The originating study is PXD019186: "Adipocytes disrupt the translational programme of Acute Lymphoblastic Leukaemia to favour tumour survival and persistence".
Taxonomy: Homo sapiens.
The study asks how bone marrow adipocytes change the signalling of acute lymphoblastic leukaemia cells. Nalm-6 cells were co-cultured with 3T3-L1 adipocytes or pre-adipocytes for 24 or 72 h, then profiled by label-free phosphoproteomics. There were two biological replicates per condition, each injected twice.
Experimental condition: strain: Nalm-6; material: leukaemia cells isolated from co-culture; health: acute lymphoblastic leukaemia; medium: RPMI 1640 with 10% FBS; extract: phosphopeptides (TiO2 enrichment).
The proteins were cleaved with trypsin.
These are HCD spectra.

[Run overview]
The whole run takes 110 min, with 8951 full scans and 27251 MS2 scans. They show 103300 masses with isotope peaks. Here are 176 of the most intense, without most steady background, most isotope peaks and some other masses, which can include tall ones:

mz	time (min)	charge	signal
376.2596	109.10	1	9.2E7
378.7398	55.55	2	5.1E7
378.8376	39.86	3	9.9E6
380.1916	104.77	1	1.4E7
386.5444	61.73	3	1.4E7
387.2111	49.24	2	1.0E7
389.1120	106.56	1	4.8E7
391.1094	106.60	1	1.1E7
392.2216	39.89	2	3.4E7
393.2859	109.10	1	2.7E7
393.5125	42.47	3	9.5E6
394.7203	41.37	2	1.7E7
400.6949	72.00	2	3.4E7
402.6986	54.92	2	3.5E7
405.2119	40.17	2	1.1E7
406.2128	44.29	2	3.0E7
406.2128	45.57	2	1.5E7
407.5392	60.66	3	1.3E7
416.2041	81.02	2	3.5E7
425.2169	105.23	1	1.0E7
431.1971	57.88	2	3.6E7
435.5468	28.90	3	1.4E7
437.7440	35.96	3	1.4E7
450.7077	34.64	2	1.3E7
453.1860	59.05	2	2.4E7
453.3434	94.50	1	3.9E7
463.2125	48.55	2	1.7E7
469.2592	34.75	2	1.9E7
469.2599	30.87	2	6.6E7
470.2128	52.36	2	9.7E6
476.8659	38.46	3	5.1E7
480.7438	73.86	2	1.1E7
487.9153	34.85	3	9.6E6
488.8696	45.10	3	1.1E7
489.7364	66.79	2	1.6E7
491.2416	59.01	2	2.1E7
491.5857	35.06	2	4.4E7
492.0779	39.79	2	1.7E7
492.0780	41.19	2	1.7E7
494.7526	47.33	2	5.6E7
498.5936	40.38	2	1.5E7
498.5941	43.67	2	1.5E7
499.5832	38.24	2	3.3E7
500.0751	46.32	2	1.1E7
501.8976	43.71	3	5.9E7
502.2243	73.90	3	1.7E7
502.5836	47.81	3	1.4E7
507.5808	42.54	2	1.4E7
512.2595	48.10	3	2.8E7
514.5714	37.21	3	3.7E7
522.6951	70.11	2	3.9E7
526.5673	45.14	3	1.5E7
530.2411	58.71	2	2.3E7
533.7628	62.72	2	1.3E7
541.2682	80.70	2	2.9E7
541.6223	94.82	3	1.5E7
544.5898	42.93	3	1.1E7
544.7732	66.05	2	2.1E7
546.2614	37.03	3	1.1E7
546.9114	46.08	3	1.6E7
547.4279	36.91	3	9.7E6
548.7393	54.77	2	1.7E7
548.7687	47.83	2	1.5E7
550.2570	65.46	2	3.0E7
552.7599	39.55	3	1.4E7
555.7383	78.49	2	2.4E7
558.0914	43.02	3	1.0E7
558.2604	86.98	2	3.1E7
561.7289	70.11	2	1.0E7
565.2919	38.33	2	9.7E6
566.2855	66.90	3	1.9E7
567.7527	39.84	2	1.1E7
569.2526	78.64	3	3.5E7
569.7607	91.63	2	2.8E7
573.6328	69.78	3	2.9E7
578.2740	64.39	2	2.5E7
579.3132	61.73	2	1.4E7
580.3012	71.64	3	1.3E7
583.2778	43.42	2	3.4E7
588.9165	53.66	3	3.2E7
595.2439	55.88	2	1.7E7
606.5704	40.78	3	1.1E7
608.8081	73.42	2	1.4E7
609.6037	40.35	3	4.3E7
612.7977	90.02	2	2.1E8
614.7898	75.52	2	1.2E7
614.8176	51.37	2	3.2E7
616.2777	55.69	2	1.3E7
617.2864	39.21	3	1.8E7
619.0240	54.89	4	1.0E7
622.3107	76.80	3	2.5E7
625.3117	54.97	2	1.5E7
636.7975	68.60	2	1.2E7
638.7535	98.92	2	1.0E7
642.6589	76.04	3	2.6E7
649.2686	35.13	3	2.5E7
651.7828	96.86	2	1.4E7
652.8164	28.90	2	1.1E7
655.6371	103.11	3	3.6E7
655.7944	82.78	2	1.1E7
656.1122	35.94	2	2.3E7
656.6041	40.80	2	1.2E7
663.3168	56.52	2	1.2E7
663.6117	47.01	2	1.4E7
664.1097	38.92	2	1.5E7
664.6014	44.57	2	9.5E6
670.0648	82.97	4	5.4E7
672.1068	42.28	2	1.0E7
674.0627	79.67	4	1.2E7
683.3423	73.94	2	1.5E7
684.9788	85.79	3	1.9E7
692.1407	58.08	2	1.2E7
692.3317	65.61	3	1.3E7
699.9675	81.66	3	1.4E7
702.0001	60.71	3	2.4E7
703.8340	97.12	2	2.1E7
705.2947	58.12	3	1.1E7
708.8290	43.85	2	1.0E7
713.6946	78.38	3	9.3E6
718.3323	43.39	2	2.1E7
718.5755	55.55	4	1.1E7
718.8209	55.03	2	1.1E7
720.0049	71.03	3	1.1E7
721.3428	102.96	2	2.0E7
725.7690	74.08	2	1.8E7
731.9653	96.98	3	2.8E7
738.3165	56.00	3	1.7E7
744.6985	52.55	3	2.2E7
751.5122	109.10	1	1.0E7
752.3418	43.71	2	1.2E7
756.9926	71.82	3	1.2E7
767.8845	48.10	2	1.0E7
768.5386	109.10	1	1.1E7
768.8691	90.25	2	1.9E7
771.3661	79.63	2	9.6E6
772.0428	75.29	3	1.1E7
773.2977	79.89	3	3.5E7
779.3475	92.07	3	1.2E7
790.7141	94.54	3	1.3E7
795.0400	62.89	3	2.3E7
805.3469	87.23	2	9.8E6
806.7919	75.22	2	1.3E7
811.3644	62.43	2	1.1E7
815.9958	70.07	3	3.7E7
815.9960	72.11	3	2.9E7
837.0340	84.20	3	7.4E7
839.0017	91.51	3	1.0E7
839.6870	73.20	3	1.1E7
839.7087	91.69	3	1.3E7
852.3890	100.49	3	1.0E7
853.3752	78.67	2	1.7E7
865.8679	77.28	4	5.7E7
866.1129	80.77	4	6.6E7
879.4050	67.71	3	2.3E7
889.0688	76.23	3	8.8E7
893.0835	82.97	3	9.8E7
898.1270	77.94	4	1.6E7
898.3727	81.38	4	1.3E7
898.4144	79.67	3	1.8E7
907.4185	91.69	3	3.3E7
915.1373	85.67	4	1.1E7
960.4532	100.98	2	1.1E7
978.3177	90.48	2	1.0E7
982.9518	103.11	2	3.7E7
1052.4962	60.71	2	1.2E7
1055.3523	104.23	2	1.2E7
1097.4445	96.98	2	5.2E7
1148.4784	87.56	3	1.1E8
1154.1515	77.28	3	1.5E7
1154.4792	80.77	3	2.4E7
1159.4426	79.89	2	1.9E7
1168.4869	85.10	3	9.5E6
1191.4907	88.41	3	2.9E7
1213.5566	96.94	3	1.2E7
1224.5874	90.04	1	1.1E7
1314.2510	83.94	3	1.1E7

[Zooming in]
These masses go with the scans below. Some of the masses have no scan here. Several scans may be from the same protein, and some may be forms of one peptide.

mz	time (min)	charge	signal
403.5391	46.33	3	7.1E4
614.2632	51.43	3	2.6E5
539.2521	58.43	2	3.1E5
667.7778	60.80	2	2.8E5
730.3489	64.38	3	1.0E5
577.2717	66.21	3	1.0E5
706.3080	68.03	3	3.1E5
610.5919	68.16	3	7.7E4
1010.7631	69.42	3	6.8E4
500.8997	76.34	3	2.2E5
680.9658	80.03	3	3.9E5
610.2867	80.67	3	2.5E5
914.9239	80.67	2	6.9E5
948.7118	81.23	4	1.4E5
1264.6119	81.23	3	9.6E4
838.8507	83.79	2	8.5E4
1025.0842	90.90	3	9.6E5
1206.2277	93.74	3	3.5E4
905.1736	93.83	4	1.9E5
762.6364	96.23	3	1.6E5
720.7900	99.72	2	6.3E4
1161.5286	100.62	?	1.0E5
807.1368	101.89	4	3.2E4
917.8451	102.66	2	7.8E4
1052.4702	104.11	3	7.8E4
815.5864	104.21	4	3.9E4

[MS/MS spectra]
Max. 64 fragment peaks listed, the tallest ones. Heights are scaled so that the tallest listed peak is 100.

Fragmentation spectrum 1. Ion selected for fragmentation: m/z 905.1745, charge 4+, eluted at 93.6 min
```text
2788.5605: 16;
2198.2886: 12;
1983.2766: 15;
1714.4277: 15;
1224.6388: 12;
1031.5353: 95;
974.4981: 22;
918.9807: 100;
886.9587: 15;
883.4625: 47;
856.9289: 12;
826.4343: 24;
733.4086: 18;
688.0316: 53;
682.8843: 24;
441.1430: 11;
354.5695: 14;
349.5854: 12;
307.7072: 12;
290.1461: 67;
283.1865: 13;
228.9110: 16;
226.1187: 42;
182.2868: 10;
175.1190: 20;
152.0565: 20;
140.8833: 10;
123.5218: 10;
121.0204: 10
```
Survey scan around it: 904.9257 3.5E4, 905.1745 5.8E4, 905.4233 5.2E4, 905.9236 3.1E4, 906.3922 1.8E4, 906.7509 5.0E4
Peak labels: {"175.1190": "y1", "290.1461": "y2", "682.8843": "y12^2+", "733.4086": "y13^2+", "826.4343": "y15^2+", "883.4625": "y16^2+", "918.9807": "y17^2+", "1031.5353": "y19^2+", "688.0316": "y19^3+", "974.4981": "y18-NH3^2+", "226.1187": "internal-PQ"}
Peptide: TAST[Phospho]PT[Phospho]PPQTGGGLEPQANGETPQVAVIVRPDDR isolated at M+1
Conf.: 35%
Not ruled out: TAS[Phospho]TPT[Phospho]PPQTGGGLEPQANGETPQVAVIVRPDDR isolated at M+1 - 15%; T[Phospho]ASTPT[Phospho]PPQTGGGLEPQANGETPQVAVIVRPDDR isolated at M+1 - 10%; TAST[Phospho]PTPPQT[Phospho]GGGLEPQANGETPQVAVIVRPDDR isolated at M+1 - 10%
Localization is not certain.
From: Eukaryotic translation initiation factor 4 gamma 1 (EIF4G1, Q04637), if the peptide is right

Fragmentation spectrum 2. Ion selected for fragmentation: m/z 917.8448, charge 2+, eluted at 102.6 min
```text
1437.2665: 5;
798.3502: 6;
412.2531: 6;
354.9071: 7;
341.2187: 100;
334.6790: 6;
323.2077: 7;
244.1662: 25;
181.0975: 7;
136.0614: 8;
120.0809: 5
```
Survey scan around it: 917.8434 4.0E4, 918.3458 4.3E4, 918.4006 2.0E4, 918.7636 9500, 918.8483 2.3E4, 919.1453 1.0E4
Peak labels: {"244.1662": "y2", "341.2187": "y3", "412.2531": "y4", "323.2077": "y3-H2O", "181.0975": "b2-H3PO4", "120.0809": "imm F"}
Peptide: T[Phospho]PS[Phospho]DDEEDNLFAPPK
Conf.: 90%
From: WASH complex subunit 2A (WASHC2A, Q641Q2) (or a close relative)

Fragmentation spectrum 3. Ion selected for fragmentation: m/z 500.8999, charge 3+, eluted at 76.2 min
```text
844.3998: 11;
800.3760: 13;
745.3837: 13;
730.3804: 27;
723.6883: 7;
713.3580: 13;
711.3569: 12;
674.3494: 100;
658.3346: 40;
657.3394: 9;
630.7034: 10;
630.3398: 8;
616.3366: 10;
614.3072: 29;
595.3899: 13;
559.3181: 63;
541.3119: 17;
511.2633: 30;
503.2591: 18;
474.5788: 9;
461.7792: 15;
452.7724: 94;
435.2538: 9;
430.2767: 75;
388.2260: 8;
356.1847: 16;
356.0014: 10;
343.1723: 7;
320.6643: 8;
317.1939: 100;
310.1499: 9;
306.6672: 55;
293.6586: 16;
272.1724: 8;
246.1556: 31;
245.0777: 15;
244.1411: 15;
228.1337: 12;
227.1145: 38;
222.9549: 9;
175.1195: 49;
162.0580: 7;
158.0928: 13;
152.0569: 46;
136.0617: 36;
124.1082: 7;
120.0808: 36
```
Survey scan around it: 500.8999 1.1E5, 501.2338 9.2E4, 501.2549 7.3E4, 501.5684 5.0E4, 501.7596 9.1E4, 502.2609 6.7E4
Peak labels: {"175.1195": "y1", "246.1556": "y2", "317.1939": "y3", "430.2767": "y4", "559.3181": "y5", "674.3494": "y6", "745.3837": "y7", "244.1411": "b2", "158.0928": "y1-NH3", "541.3119": "y5-H2O", "227.1145": "b2-NH3", "511.2633": "b5-H3PO4", "658.3346": "b6-H3PO4", "844.3998": "b8-H3PO4", "245.0777": "internal-DE", "120.0808": "imm F"}
Peptide: SRPTS[Phospho]FADELAAR
Conf.: 60%
Not ruled out: SRPT[Phospho]SFADELAAR - 40%
Localization is not certain.
From: WASH complex subunit 2A (WASHC2A, Q641Q2) (or a close relative)

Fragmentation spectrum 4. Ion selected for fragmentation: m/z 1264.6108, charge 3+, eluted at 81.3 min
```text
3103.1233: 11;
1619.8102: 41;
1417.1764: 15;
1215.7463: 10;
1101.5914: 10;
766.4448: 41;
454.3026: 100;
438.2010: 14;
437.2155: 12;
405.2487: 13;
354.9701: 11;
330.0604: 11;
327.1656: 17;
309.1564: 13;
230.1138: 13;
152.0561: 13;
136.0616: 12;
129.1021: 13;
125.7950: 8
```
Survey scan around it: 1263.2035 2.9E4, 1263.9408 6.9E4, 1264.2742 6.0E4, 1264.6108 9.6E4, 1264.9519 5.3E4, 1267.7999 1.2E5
Peak labels: {"454.3026": "y4", "766.4448": "y7", "1619.8102": "y32^2+", "327.1656": "b3", "129.1021": "y1-H2O", "1417.1764": "y29-H3PO4^2+", "309.1564": "b3-H2O", "437.2155": "b4-H2O", "438.2010": "b4-NH3", "230.1138": "internal-TQ", "405.2487": "internal-PPPL"}
Peptide: QPTQPPPLPAAEAEKPESSVSSATGDGNLS[Phospho]PSQPPLK isolated at M+2
Conf.: 35%
Not ruled out: QPTQPPPLPAAEAEKPES[Phospho]SVSSATGDGN[Deamidated]LSPSQPPLK isolated at M+1 - 10%
From: Zinc finger E-box-binding homeobox 1 (ZEB1, P37275), if the peptide is right

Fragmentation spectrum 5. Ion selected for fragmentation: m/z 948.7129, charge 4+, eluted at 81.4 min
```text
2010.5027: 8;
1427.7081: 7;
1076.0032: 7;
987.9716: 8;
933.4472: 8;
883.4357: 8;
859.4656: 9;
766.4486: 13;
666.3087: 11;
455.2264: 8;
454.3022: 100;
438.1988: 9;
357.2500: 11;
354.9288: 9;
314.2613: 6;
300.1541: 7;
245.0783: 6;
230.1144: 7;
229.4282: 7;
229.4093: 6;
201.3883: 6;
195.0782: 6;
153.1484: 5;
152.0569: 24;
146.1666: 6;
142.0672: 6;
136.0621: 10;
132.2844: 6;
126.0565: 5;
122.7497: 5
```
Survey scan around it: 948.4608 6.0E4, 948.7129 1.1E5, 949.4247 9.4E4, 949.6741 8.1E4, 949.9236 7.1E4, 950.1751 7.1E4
Peak labels: {"357.2500": "y3", "454.3022": "y4", "766.4486": "y7", "933.4472": "y8", "455.2264": "b4", "859.4656": "b8", "1427.7081": "b14", "438.1988": "b4-NH3", "230.1144": "internal-TQ"}
Peptide: QPTQPPPLPAAEAEKPESSVSSATGDGNLS[Phospho]PSQPPLK isolated at M+2
Conf.: 55%
From: Zinc finger E-box-binding homeobox 1 (ZEB1, P37275), if the peptide is right

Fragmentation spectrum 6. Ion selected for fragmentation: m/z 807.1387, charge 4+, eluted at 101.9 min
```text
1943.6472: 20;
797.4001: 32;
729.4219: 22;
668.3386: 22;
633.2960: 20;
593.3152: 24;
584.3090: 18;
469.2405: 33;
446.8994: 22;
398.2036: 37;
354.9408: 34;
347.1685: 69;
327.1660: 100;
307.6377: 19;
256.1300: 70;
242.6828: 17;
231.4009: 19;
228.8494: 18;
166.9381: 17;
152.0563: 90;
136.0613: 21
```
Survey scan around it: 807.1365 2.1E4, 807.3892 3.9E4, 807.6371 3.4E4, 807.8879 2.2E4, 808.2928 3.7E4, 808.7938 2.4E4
Peak labels: {"347.1685": "y3", "729.4219": "y7", "633.2960": "y12^2+", "256.1300": "b3", "327.1660": "b4", "398.2036": "b5", "469.2405": "b6", "668.3386": "b9", "584.3090": "y12-H3PO4^2+", "797.4001": "y18-H3PO4^2+"}
Peptide: [Acetyl]-AAAAAAAGAAGSAAPAAAAGAPGSGGAPSGS[Phospho]QGVLIGDR
Conf.: 45%
Not ruled out: [Acetyl]-AAAAAAAGAAGSAAPAAAAGAPGSGGAPS[Phospho]GSQGVLIGDR - 15%
Localization is not certain.
From: Cyclin-L2 (CCNL2, Q96S94), if the peptide is right

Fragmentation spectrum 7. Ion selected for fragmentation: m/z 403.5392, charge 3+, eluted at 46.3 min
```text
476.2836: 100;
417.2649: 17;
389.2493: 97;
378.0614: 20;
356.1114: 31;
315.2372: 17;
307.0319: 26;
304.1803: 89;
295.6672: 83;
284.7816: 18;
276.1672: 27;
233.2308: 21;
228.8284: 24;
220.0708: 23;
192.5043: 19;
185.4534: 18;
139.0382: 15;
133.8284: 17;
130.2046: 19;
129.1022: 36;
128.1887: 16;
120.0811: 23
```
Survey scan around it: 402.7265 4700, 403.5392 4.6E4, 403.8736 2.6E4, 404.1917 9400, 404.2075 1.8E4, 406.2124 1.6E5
Peak labels: {"276.1672": "y2", "389.2493": "y3", "476.2836": "y4"}
Peptide: KPSVGS[Phospho]PSLTR
Conf.: 75%
Not ruled out: KPS[Phospho]VGSPSLTR - 15%
Localization is not certain.
From: Tubby-related protein 4 (TULP4, Q9NRJ4)

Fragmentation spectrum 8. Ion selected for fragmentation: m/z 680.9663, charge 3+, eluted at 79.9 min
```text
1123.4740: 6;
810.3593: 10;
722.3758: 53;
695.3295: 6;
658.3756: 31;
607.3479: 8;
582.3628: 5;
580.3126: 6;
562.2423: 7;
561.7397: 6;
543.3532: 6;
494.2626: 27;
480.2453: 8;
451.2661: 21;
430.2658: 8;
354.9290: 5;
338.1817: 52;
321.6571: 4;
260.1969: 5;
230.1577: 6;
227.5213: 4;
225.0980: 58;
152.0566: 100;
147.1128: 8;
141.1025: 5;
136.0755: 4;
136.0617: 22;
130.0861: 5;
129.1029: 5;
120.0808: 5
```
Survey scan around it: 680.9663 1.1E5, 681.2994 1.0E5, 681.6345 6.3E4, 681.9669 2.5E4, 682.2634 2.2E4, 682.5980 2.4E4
Peak labels: {"147.1128": "y1", "260.1969": "y2", "494.2626": "y4", "607.3479": "y5", "722.3758": "y6", "225.0980": "b2", "338.1817": "b3", "451.2661": "b4", "580.3126": "b5", "695.3295": "b6", "810.3593": "b7", "129.1029": "y1-H2O", "130.0861": "y1-NH3", "430.2658": "y4-CH4SO", "543.3532": "y5-CH4SO", "658.3756": "y6-CH4SO", "561.7397": "b10-H3PO4^2+", "562.2423": "b10-H3PO4^2+ 13C"}
Peptide: SHILEDDENS[Phospho]VDISM[Oxidation]LK
Conf.: 99%
From: WD repeat and HMG-box DNA-binding protein 1 (WDHD1, O75717)

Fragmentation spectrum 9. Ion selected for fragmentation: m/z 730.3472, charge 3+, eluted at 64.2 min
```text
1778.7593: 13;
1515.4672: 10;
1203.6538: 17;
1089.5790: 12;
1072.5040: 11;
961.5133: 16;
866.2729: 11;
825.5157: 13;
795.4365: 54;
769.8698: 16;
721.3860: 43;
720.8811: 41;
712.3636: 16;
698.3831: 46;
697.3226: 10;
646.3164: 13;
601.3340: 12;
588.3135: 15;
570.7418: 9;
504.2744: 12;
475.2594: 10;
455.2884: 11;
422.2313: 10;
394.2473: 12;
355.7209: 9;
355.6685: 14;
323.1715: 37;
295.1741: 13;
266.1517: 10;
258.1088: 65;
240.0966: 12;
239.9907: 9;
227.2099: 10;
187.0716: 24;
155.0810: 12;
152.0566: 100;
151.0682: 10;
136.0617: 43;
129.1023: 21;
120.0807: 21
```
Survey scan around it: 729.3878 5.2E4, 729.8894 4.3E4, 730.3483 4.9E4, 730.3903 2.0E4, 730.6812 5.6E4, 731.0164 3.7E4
Peak labels: {"504.2744": "y6", "601.3340": "y7", "698.3831": "y8", "795.4365": "y9", "769.8698": "y16^2+", "187.0716": "b2", "258.1088": "b3", "129.1023": "y1-H2O", "475.2594": "y11-H3PO4^2+", "720.8811": "y16-H3PO4^2+", "240.0966": "b3-H2O", "266.1517": "internal-PAP", "323.1715": "internal-APGP", "721.3860": "y16-H3PO4^2+ 13C"}
Peptide: GEAAPGPAPPAPEAT[Phospho]PPPASAAGK
Conf.: 90%
From: Ribosome biogenesis protein SLX9 homolog (SLX9, Q9NSI2)

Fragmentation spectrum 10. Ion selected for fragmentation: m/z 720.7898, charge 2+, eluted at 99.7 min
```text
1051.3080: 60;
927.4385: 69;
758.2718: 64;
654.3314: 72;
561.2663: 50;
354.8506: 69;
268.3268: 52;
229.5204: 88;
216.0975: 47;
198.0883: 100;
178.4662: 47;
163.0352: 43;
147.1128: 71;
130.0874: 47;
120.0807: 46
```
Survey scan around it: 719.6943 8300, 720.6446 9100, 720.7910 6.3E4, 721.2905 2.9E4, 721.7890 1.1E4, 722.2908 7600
Peak labels: {"147.1128": "y1", "654.3314": "y5", "927.4385": "y7", "130.0874": "y1-NH3", "198.0883": "b3-H3PO4", "216.0975": "internal-AGS", "120.0807": "imm F"}
Peptide: S[Phospho]AGSMC[Carbamidomethyl]ITQFMK
Conf.: 85%
From: Chromatin assembly factor 1 subunit A (CHAF1A, Q13111)

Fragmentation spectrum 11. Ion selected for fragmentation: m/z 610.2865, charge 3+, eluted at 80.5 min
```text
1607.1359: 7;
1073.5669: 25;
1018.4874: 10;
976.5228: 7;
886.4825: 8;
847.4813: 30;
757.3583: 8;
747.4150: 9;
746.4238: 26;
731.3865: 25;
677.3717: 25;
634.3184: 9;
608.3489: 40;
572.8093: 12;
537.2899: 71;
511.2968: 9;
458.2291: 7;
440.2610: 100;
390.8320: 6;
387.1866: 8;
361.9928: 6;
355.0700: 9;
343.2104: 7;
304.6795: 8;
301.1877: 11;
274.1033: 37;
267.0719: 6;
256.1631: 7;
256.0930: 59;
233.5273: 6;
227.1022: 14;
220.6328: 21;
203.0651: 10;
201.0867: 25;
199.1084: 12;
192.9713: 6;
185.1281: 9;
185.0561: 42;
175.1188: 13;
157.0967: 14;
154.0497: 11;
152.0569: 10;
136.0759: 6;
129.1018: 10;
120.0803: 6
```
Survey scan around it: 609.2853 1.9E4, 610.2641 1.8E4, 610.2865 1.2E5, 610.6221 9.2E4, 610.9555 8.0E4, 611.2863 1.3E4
Peak labels: {"175.1188": "y1", "343.2104": "y3", "440.2610": "y4", "220.6328": "y4^2+", "511.2968": "y5", "608.3489": "y6", "304.6795": "y6^2+", "203.0651": "b2", "274.1033": "b3", "387.1866": "b4", "458.2291": "b5", "677.3717": "y7-H3PO4", "847.4813": "y9-H3PO4", "976.5228": "y10-H3PO4", "1073.5669": "y11-H3PO4", "537.2899": "y11-H3PO4^2+", "572.8093": "y12-H3PO4^2+", "185.0561": "b2-H2O", "256.0930": "b3-H2O", "185.1281": "internal-AL", "199.1084": "internal-PE-CO", "201.0867": "internal-AE", "227.1022": "internal-PE", "256.1631": "internal-ALA"}
Peptide: DSALAEAPEGLS[Phospho]PAPPAR
Conf.: 99%
From: Ubiquitin carboxyl-terminal hydrolase 42 (USP42, Q9H9J4)

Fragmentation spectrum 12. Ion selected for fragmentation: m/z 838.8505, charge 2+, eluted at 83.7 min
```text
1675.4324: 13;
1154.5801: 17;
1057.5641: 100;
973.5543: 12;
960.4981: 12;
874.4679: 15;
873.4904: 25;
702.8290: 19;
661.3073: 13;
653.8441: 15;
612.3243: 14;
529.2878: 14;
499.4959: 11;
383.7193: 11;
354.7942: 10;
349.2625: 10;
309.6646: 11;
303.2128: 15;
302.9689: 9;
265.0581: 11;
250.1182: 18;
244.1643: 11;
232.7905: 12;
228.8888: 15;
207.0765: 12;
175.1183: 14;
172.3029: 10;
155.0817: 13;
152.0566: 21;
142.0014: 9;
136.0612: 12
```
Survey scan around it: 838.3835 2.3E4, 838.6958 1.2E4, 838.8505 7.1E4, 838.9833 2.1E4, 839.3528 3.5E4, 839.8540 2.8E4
Peak labels: {"175.1183": "y1", "873.4904": "y8", "960.4981": "y9", "1057.5641": "y10", "529.2878": "y10^2+", "661.3073": "y12^2+", "612.3243": "y12-H3PO4^2+", "702.8290": "y13-H3PO4^2+", "265.0581": "internal-PS[Phospho]"}
Peptide: SST[Phospho]PS[Phospho]PSPLNLSSSR
Conf.: 85%
From: Zinc finger E-box-binding homeobox 1 (ZEB1, P37275)

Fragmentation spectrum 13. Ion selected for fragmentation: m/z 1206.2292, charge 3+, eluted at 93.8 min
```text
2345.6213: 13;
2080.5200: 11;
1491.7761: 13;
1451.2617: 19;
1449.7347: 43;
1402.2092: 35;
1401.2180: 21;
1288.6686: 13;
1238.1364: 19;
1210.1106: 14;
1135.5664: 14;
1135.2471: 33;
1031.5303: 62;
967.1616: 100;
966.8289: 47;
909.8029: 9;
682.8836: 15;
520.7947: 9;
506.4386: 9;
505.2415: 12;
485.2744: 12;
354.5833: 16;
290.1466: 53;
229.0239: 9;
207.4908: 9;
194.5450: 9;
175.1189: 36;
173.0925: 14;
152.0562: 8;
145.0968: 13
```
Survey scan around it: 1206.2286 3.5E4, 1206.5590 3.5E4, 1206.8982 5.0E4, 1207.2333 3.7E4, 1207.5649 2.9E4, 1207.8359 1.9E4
Peak labels: {"175.1189": "y1", "290.1466": "y2", "485.2744": "y8^2+", "520.7947": "y9^2+", "682.8836": "y12^2+", "1031.5303": "y19^2+", "1238.1364": "y24^2+", "1288.6686": "y25^2+", "1401.2180": "y27^2+", "1449.7347": "y28^2+", "173.0925": "b2", "1491.7761": "y29-NH3^2+", "145.0968": "a2"}
Peptide: TAS[Phospho]T[Phospho]PTPPQTGGGLEPQANGETPQVAVIVRPDDR
Conf.: 35%
Not ruled out: TAST[Phospho]PT[Phospho]PPQTGGGLEPQANGETPQVAVIVRPDDR - 35%; TAS[Phospho]TPT[Phospho]PPQTGGGLEPQANGETPQVAVIVRPDDR - 15%
Localization is not certain.
From: Eukaryotic translation initiation factor 4 gamma 1 (EIF4G1, Q04637)

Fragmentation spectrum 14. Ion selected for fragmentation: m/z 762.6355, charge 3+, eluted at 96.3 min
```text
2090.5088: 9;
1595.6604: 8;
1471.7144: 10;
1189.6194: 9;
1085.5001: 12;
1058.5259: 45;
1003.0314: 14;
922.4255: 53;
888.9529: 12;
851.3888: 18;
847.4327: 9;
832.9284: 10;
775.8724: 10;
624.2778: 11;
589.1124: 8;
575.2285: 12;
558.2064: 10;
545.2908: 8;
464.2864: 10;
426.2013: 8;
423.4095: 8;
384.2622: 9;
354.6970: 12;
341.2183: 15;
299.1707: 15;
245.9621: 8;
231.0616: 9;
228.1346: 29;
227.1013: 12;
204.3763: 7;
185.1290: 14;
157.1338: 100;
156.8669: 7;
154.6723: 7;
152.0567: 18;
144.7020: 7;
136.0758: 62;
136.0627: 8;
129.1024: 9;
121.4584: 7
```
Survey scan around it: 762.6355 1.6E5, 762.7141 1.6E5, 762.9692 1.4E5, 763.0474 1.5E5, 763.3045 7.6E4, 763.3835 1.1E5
Peak labels: {"575.2285": "y5", "851.3888": "b8", "426.2013": "b8^2+", "922.4255": "b9", "1085.5001": "b10", "231.0616": "y2-NH3", "558.2064": "y5-NH3", "136.0758": "imm Y"}
Peptide: GHLDAELDAYMAQT[Phospho]DPETND
Conf.: 45%
Not ruled out: GHLDAELDAY[Phospho]MAQTDPETND - 10%
Localization is not certain.
From: Chromatin target of PRMT1 protein (CHTOP, Q9Y3Y2), if the peptide is right

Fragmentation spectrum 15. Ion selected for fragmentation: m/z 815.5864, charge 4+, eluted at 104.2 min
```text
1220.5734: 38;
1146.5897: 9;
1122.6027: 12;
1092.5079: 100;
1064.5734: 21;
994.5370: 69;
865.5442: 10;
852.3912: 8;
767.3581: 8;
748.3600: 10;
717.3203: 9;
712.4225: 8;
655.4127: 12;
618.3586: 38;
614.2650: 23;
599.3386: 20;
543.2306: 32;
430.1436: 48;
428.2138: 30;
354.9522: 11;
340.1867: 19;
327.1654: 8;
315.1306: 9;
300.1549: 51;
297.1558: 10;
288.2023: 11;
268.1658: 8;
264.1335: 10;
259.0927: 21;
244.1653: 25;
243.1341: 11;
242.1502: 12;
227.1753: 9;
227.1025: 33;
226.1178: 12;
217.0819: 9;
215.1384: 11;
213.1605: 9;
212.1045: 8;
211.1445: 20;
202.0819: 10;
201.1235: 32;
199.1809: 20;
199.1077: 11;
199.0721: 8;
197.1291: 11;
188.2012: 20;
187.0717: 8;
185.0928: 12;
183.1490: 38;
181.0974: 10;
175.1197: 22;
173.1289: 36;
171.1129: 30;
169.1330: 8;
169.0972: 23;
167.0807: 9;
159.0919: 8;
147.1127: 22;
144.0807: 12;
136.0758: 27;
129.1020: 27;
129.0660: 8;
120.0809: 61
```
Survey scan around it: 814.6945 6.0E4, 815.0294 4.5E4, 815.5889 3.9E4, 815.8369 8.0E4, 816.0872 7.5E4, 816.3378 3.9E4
Peak labels: none made
Peptide: unassigned

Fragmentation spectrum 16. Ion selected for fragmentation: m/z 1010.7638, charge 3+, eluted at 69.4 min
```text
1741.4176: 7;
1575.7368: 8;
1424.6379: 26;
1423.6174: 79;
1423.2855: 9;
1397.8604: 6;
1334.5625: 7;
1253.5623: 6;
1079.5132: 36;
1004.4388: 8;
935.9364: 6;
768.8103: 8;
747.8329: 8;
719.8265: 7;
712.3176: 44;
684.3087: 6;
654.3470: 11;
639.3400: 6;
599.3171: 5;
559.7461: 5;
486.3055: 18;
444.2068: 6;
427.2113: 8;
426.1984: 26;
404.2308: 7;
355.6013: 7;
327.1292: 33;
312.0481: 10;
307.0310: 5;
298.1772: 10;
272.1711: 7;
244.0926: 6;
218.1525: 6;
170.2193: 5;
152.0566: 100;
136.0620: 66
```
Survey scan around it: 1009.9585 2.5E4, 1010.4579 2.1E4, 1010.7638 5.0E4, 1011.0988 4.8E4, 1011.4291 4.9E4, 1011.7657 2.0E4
Peak labels: {"272.1711": "y2", "486.3055": "y4", "1079.5132": "y9", "1423.6174": "y12", "712.3176": "y12^2+", "747.8329": "y13^2+", "298.1772": "b3", "427.2113": "b4", "654.3470": "b7", "1253.5623": "b13-H3PO4"}
Peptide: TPVEAGVS[Phospho]QSDAENAAPSC[Carbamidomethyl]PDEHDTLPR
Conf.: 45%
Not ruled out: TPVEAGVSQS[Phospho]DAENAAPSC[Carbamidomethyl]PDEHDTLPR - 40%
Localization is not certain.
From: Zinc finger protein 335 (ZNF335, Q9H4Z2)

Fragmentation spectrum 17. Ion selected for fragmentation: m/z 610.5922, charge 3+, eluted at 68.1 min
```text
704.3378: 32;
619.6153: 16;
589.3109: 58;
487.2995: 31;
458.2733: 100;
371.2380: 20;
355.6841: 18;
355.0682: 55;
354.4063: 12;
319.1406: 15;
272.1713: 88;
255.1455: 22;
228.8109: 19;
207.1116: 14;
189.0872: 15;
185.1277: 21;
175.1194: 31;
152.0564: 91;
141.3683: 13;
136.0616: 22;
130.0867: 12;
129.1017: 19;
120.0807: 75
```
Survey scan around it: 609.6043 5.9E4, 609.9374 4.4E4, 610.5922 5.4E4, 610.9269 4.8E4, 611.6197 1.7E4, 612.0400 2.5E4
Peak labels: {"175.1194": "y1", "272.1713": "y2", "371.2380": "y3", "458.2733": "y4", "589.3109": "y5", "704.3378": "y6", "185.1277": "b2", "255.1455": "y2-NH3"}
Peptide: LAAQESSET[Phospho]EDMSVPR
Conf.: 30%
Not ruled out: LAAQESS[Phospho]ETEDMSVPR - 30%; LAAQES[Phospho]SETEDMSVPR - 25%
Localization is not certain.
From: WASH complex subunit 2A (WASHC2A, Q641Q2)

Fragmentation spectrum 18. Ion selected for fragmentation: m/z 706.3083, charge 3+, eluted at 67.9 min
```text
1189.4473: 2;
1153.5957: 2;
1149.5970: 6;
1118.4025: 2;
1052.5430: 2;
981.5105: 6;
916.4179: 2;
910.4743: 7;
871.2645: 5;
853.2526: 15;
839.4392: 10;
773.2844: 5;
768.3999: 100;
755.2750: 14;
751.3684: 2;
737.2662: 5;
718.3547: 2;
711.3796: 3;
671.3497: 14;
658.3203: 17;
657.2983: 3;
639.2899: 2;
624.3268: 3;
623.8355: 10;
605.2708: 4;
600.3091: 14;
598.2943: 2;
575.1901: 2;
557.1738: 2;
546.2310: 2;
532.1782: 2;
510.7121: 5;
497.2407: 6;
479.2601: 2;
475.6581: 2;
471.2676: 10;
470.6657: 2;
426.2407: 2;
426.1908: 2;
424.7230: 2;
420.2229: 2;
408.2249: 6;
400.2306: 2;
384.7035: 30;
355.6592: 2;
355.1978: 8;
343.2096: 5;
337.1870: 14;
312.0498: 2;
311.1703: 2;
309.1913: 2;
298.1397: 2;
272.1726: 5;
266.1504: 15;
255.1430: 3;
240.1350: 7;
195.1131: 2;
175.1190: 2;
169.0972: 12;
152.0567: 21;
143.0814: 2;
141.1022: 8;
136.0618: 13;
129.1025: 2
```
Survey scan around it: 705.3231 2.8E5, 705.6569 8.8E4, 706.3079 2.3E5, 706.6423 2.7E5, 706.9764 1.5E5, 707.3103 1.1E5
Peak labels: {"175.1190": "y1", "272.1726": "y2", "343.2096": "y3", "471.2676": "y4", "600.3091": "y5", "671.3497": "y6", "768.3999": "y7", "384.7035": "y7^2+", "839.4392": "y8", "420.2229": "y8^2+", "910.4743": "y9", "981.5105": "y10", "1052.5430": "y11", "1149.5970": "y12", "623.8355": "y13^2+", "871.2645": "b8", "255.1430": "y2-NH3", "751.3684": "y7-NH3", "575.1901": "b6-H3PO4", "773.2844": "b8-H3PO4", "853.2526": "b8-H2O", "1118.4025": "b11-H2O", "141.1022": "internal-PA-CO", "143.0814": "internal-AA", "169.0972": "internal-PA", "195.1131": "internal-PP", "240.1350": "internal-PAA", "266.1504": "internal-PPA", "298.1397": "internal-PAE", "311.1703": "internal-PAAA", "337.1870": "internal-PPAA", "408.2249": "internal-PPAAA", "479.2601": "internal-PPAAAA"}
Peptide: GPS[Phospho]PSS[Phospho]PTPPAAAAPAEQAPR
Conf.: 55%
Not ruled out: GPSPS[Phospho]S[Phospho]PTPPAAAAPAEQAPR - 20%; GPS[Phospho]PS[Phospho]SPTPPAAAAPAEQAPR - 10%; GPSPSS[Phospho]PT[Phospho]PPAAAAPAEQAPR - 5%
Localization is not certain.
From: Glucocorticoid-induced transcript 1 protein (GLCCI1, Q86VQ1)

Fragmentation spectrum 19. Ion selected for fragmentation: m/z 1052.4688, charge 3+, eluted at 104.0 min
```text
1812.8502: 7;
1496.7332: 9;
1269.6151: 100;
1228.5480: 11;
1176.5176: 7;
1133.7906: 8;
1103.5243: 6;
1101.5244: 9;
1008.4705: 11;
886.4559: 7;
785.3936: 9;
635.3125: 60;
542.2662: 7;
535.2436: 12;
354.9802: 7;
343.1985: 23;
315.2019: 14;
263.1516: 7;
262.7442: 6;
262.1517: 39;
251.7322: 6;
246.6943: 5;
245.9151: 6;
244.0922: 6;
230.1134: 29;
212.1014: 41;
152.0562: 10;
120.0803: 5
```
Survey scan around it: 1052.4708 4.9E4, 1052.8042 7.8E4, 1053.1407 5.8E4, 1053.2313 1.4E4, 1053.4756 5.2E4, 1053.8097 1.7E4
Peak labels: {"262.1517": "y2", "535.2436": "y5", "785.3936": "y7", "1101.5244": "y10", "1269.6151": "y12", "635.3125": "y12^2+", "1496.7332": "y14", "230.1134": "b3", "343.1985": "b4", "542.2662": "y10-H2O^2+", "212.1014": "b3-H2O", "315.2019": "a4", "244.0922": "internal-DQ", "120.0803": "imm F"}
Peptide: ASALLFS[Phospho]SDEEDQWNIPASQTHLASDSR
Conf.: 50%
Not ruled out: ASALLFSS[Phospho]DEEDQWNIPASQTHLASDSR - 40%
Localization is not certain.
From: WASH complex subunit 2A (WASHC2A, Q641Q2) (or a close relative)

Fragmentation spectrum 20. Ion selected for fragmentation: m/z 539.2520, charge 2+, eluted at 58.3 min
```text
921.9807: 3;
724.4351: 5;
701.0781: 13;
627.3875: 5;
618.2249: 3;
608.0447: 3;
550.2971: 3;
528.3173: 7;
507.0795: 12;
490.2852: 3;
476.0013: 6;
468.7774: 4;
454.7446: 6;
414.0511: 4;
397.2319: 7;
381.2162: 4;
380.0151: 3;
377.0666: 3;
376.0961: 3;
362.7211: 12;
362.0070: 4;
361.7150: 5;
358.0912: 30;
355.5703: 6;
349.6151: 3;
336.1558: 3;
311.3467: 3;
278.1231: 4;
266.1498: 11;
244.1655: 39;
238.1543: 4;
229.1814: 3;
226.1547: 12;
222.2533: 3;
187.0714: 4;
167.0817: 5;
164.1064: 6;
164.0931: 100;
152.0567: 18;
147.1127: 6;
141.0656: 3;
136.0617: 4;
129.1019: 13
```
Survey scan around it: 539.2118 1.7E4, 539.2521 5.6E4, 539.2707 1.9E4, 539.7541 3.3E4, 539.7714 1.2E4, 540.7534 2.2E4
Peak labels: {"147.1127": "y1", "244.1655": "y2", "528.3173": "y5", "627.3875": "y6", "724.4351": "y7", "362.7211": "y7^2+", "187.0714": "b2", "129.1019": "y1-H2O", "226.1547": "y2-H2O", "397.2319": "y8-H3PO4^2+", "454.7446": "y9-H3PO4^2+"}
Peptide: ADS[Phospho]PVNGLPK
Conf.: 99%
From: Cyclin-L2 (CCNL2, Q96S94)

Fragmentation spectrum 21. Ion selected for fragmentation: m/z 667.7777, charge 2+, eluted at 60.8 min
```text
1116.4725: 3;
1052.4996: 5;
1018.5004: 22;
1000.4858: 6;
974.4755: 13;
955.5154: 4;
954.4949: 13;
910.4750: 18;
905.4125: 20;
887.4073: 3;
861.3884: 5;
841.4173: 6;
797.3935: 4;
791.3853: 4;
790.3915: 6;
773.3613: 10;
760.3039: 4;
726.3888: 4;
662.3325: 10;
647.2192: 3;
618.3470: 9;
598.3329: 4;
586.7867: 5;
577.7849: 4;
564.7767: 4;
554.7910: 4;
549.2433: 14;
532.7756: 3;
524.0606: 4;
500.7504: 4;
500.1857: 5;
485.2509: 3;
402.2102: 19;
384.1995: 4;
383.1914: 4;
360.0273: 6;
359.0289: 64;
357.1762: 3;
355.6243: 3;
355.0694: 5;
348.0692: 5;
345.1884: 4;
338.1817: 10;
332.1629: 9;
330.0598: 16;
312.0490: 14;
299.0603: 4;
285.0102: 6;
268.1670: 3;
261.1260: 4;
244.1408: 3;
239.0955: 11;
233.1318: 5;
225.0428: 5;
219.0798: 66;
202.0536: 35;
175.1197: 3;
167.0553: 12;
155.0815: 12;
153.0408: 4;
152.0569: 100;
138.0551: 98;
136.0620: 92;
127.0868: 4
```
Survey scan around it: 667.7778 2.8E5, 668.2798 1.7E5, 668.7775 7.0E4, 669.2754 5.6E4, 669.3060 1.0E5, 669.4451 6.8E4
Peak labels: {"175.1197": "y1", "500.1857": "y4", "647.2192": "y5", "760.3039": "y6", "1116.4725": "y9", "219.0798": "b2", "332.1629": "b3", "244.1408": "y2-H3PO4", "345.1884": "y3-H3PO4", "402.2102": "y4-H3PO4", "549.2433": "y5-H3PO4", "662.3325": "y6-H3PO4", "790.3915": "y7-H3PO4", "905.4125": "y8-H3PO4", "1018.5004": "y9-H3PO4", "155.0815": "b2-CH4SO", "268.1670": "b3-CH4SO", "383.1914": "b4-CH4SO", "357.1762": "internal-LDQ"}
Peptide: AM[Oxidation]LDQLM[Oxidation]GTS[Phospho]R
Conf.: 90%
Not ruled out: AM[Oxidation]LDQLM[Oxidation]GT[Phospho]SR - 10%
Localization is not certain.
From: Putative RNA-binding protein Luc7-like 2 (LUC7L2, Q9Y383)

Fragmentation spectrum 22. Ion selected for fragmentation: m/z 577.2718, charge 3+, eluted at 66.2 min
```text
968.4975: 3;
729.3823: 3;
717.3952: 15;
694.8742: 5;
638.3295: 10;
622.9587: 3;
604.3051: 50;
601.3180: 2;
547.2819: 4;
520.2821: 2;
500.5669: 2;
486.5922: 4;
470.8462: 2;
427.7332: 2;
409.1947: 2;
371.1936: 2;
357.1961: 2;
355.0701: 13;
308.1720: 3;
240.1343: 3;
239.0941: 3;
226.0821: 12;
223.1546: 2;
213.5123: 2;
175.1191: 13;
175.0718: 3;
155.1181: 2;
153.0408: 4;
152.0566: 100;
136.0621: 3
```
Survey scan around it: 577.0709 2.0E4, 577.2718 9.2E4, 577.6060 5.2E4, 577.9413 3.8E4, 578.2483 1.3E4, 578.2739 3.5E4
Peak labels: {"175.1191": "y1", "547.2819": "y5", "604.3051": "y6", "717.3952": "y7", "427.7332": "y8^2+", "968.4975": "y9", "638.3295": "y12^2+", "694.8742": "y13^2+", "175.0718": "b2", "601.3180": "y11-NH3^2+", "729.3823": "y14-H3PO4^2+", "308.1720": "internal-LGH"}
Peptide: SSS[Phospho]LGHLNHLGGSLDR
Conf.: 95%
From: NEDD4-binding protein 3 (N4BP3, O15049)

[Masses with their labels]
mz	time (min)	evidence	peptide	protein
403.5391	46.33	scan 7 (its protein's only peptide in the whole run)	KPSVGS[Phospho]PSLTR (site uncertain)	TULP4 (rests on one peptide)
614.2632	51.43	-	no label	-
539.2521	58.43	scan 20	ADS[Phospho]PVNGLPK	CCNL2
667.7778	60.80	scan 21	AM[Oxidation]LDQLM[Oxidation]GTS[Phospho]R (site uncertain)	LUC7L2
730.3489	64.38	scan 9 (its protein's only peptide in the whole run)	GEAAPGPAPPAPEAT[Phospho]PPPASAAGK	SLX9 (rests on one peptide)
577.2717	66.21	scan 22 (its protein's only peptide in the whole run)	SSS[Phospho]LGHLNHLGGSLDR	N4BP3 (rests on one peptide)
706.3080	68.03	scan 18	GPS[Phospho]PSS[Phospho]PTPPAAAAPAEQAPR (site uncertain)	GLCCI1
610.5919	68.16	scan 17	LAAQESSET[Phospho]EDMSVPR (site uncertain)	WASHC2A
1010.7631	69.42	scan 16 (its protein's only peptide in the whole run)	TPVEAGVS[Phospho]QSDAENAAPSC[Carbamidomethyl]PDEHDTLPR (site uncertain)	ZNF335 (rests on one peptide)
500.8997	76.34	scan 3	SRPTS[Phospho]FADELAAR (site uncertain)	WASHC2A (or a close relative)
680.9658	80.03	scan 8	SHILEDDENS[Phospho]VDISM[Oxidation]LK	WDHD1
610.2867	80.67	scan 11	DSALAEAPEGLS[Phospho]PAPPAR	USP42
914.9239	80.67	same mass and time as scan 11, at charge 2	DSALAEAPEGLS[Phospho]PAPPAR	USP42
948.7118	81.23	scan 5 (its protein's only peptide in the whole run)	QPTQPPPLPAAEAEKPESSVSSATGDGNLS[Phospho]PSQPPLK isolated at M+2 (uncertain)	ZEB1, if the peptide is right (rests on one peptide)
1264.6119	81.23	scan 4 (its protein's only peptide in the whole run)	QPTQPPPLPAAEAEKPESSVSSATGDGNLS[Phospho]PSQPPLK isolated at M+2 (only a guess)	ZEB1, if the peptide is right (rests on one peptide)
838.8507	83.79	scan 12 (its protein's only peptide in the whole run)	SST[Phospho]PS[Phospho]PSPLNLSSSR	ZEB1 (rests on one peptide)
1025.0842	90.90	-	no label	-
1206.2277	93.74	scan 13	TAS[Phospho]T[Phospho]PTPPQTGGGLEPQANGETPQVAVIVRPDDR (site uncertain)	EIF4G1
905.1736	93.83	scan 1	TAST[Phospho]PT[Phospho]PPQTGGGLEPQANGETPQVAVIVRPDDR isolated at M+1 (only a guess)	EIF4G1, if the peptide is right
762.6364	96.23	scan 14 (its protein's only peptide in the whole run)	GHLDAELDAYMAQT[Phospho]DPETND (only a guess)	CHTOP, if the peptide is right (rests on one peptide)
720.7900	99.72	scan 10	S[Phospho]AGSMC[Carbamidomethyl]ITQFMK	CHAF1A
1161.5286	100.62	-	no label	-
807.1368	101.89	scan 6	[Acetyl]-AAAAAAAGAAGSAAPAAAAGAPGSGGAPSGS[Phospho]QGVLIGDR (only a guess)	CCNL2, if the peptide is right
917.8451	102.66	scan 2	T[Phospho]PS[Phospho]DDEEDNLFAPPK	WASHC2A (or a close relative)
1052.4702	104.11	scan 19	ASALLFS[Phospho]SDEEDQWNIPASQTHLASDSR (site uncertain)	WASHC2A (or a close relative)
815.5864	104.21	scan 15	no label	-

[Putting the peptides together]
- Scans 2, 3, 17 and 19: 4 peptides of WASH complex subunit 2A (WASHC2A, Q641Q2). These scans cover residues 284-296, 331-345, 613-640 and 1048-1063 of its 1341 residues. 3 of the peptides could also come from a close relative.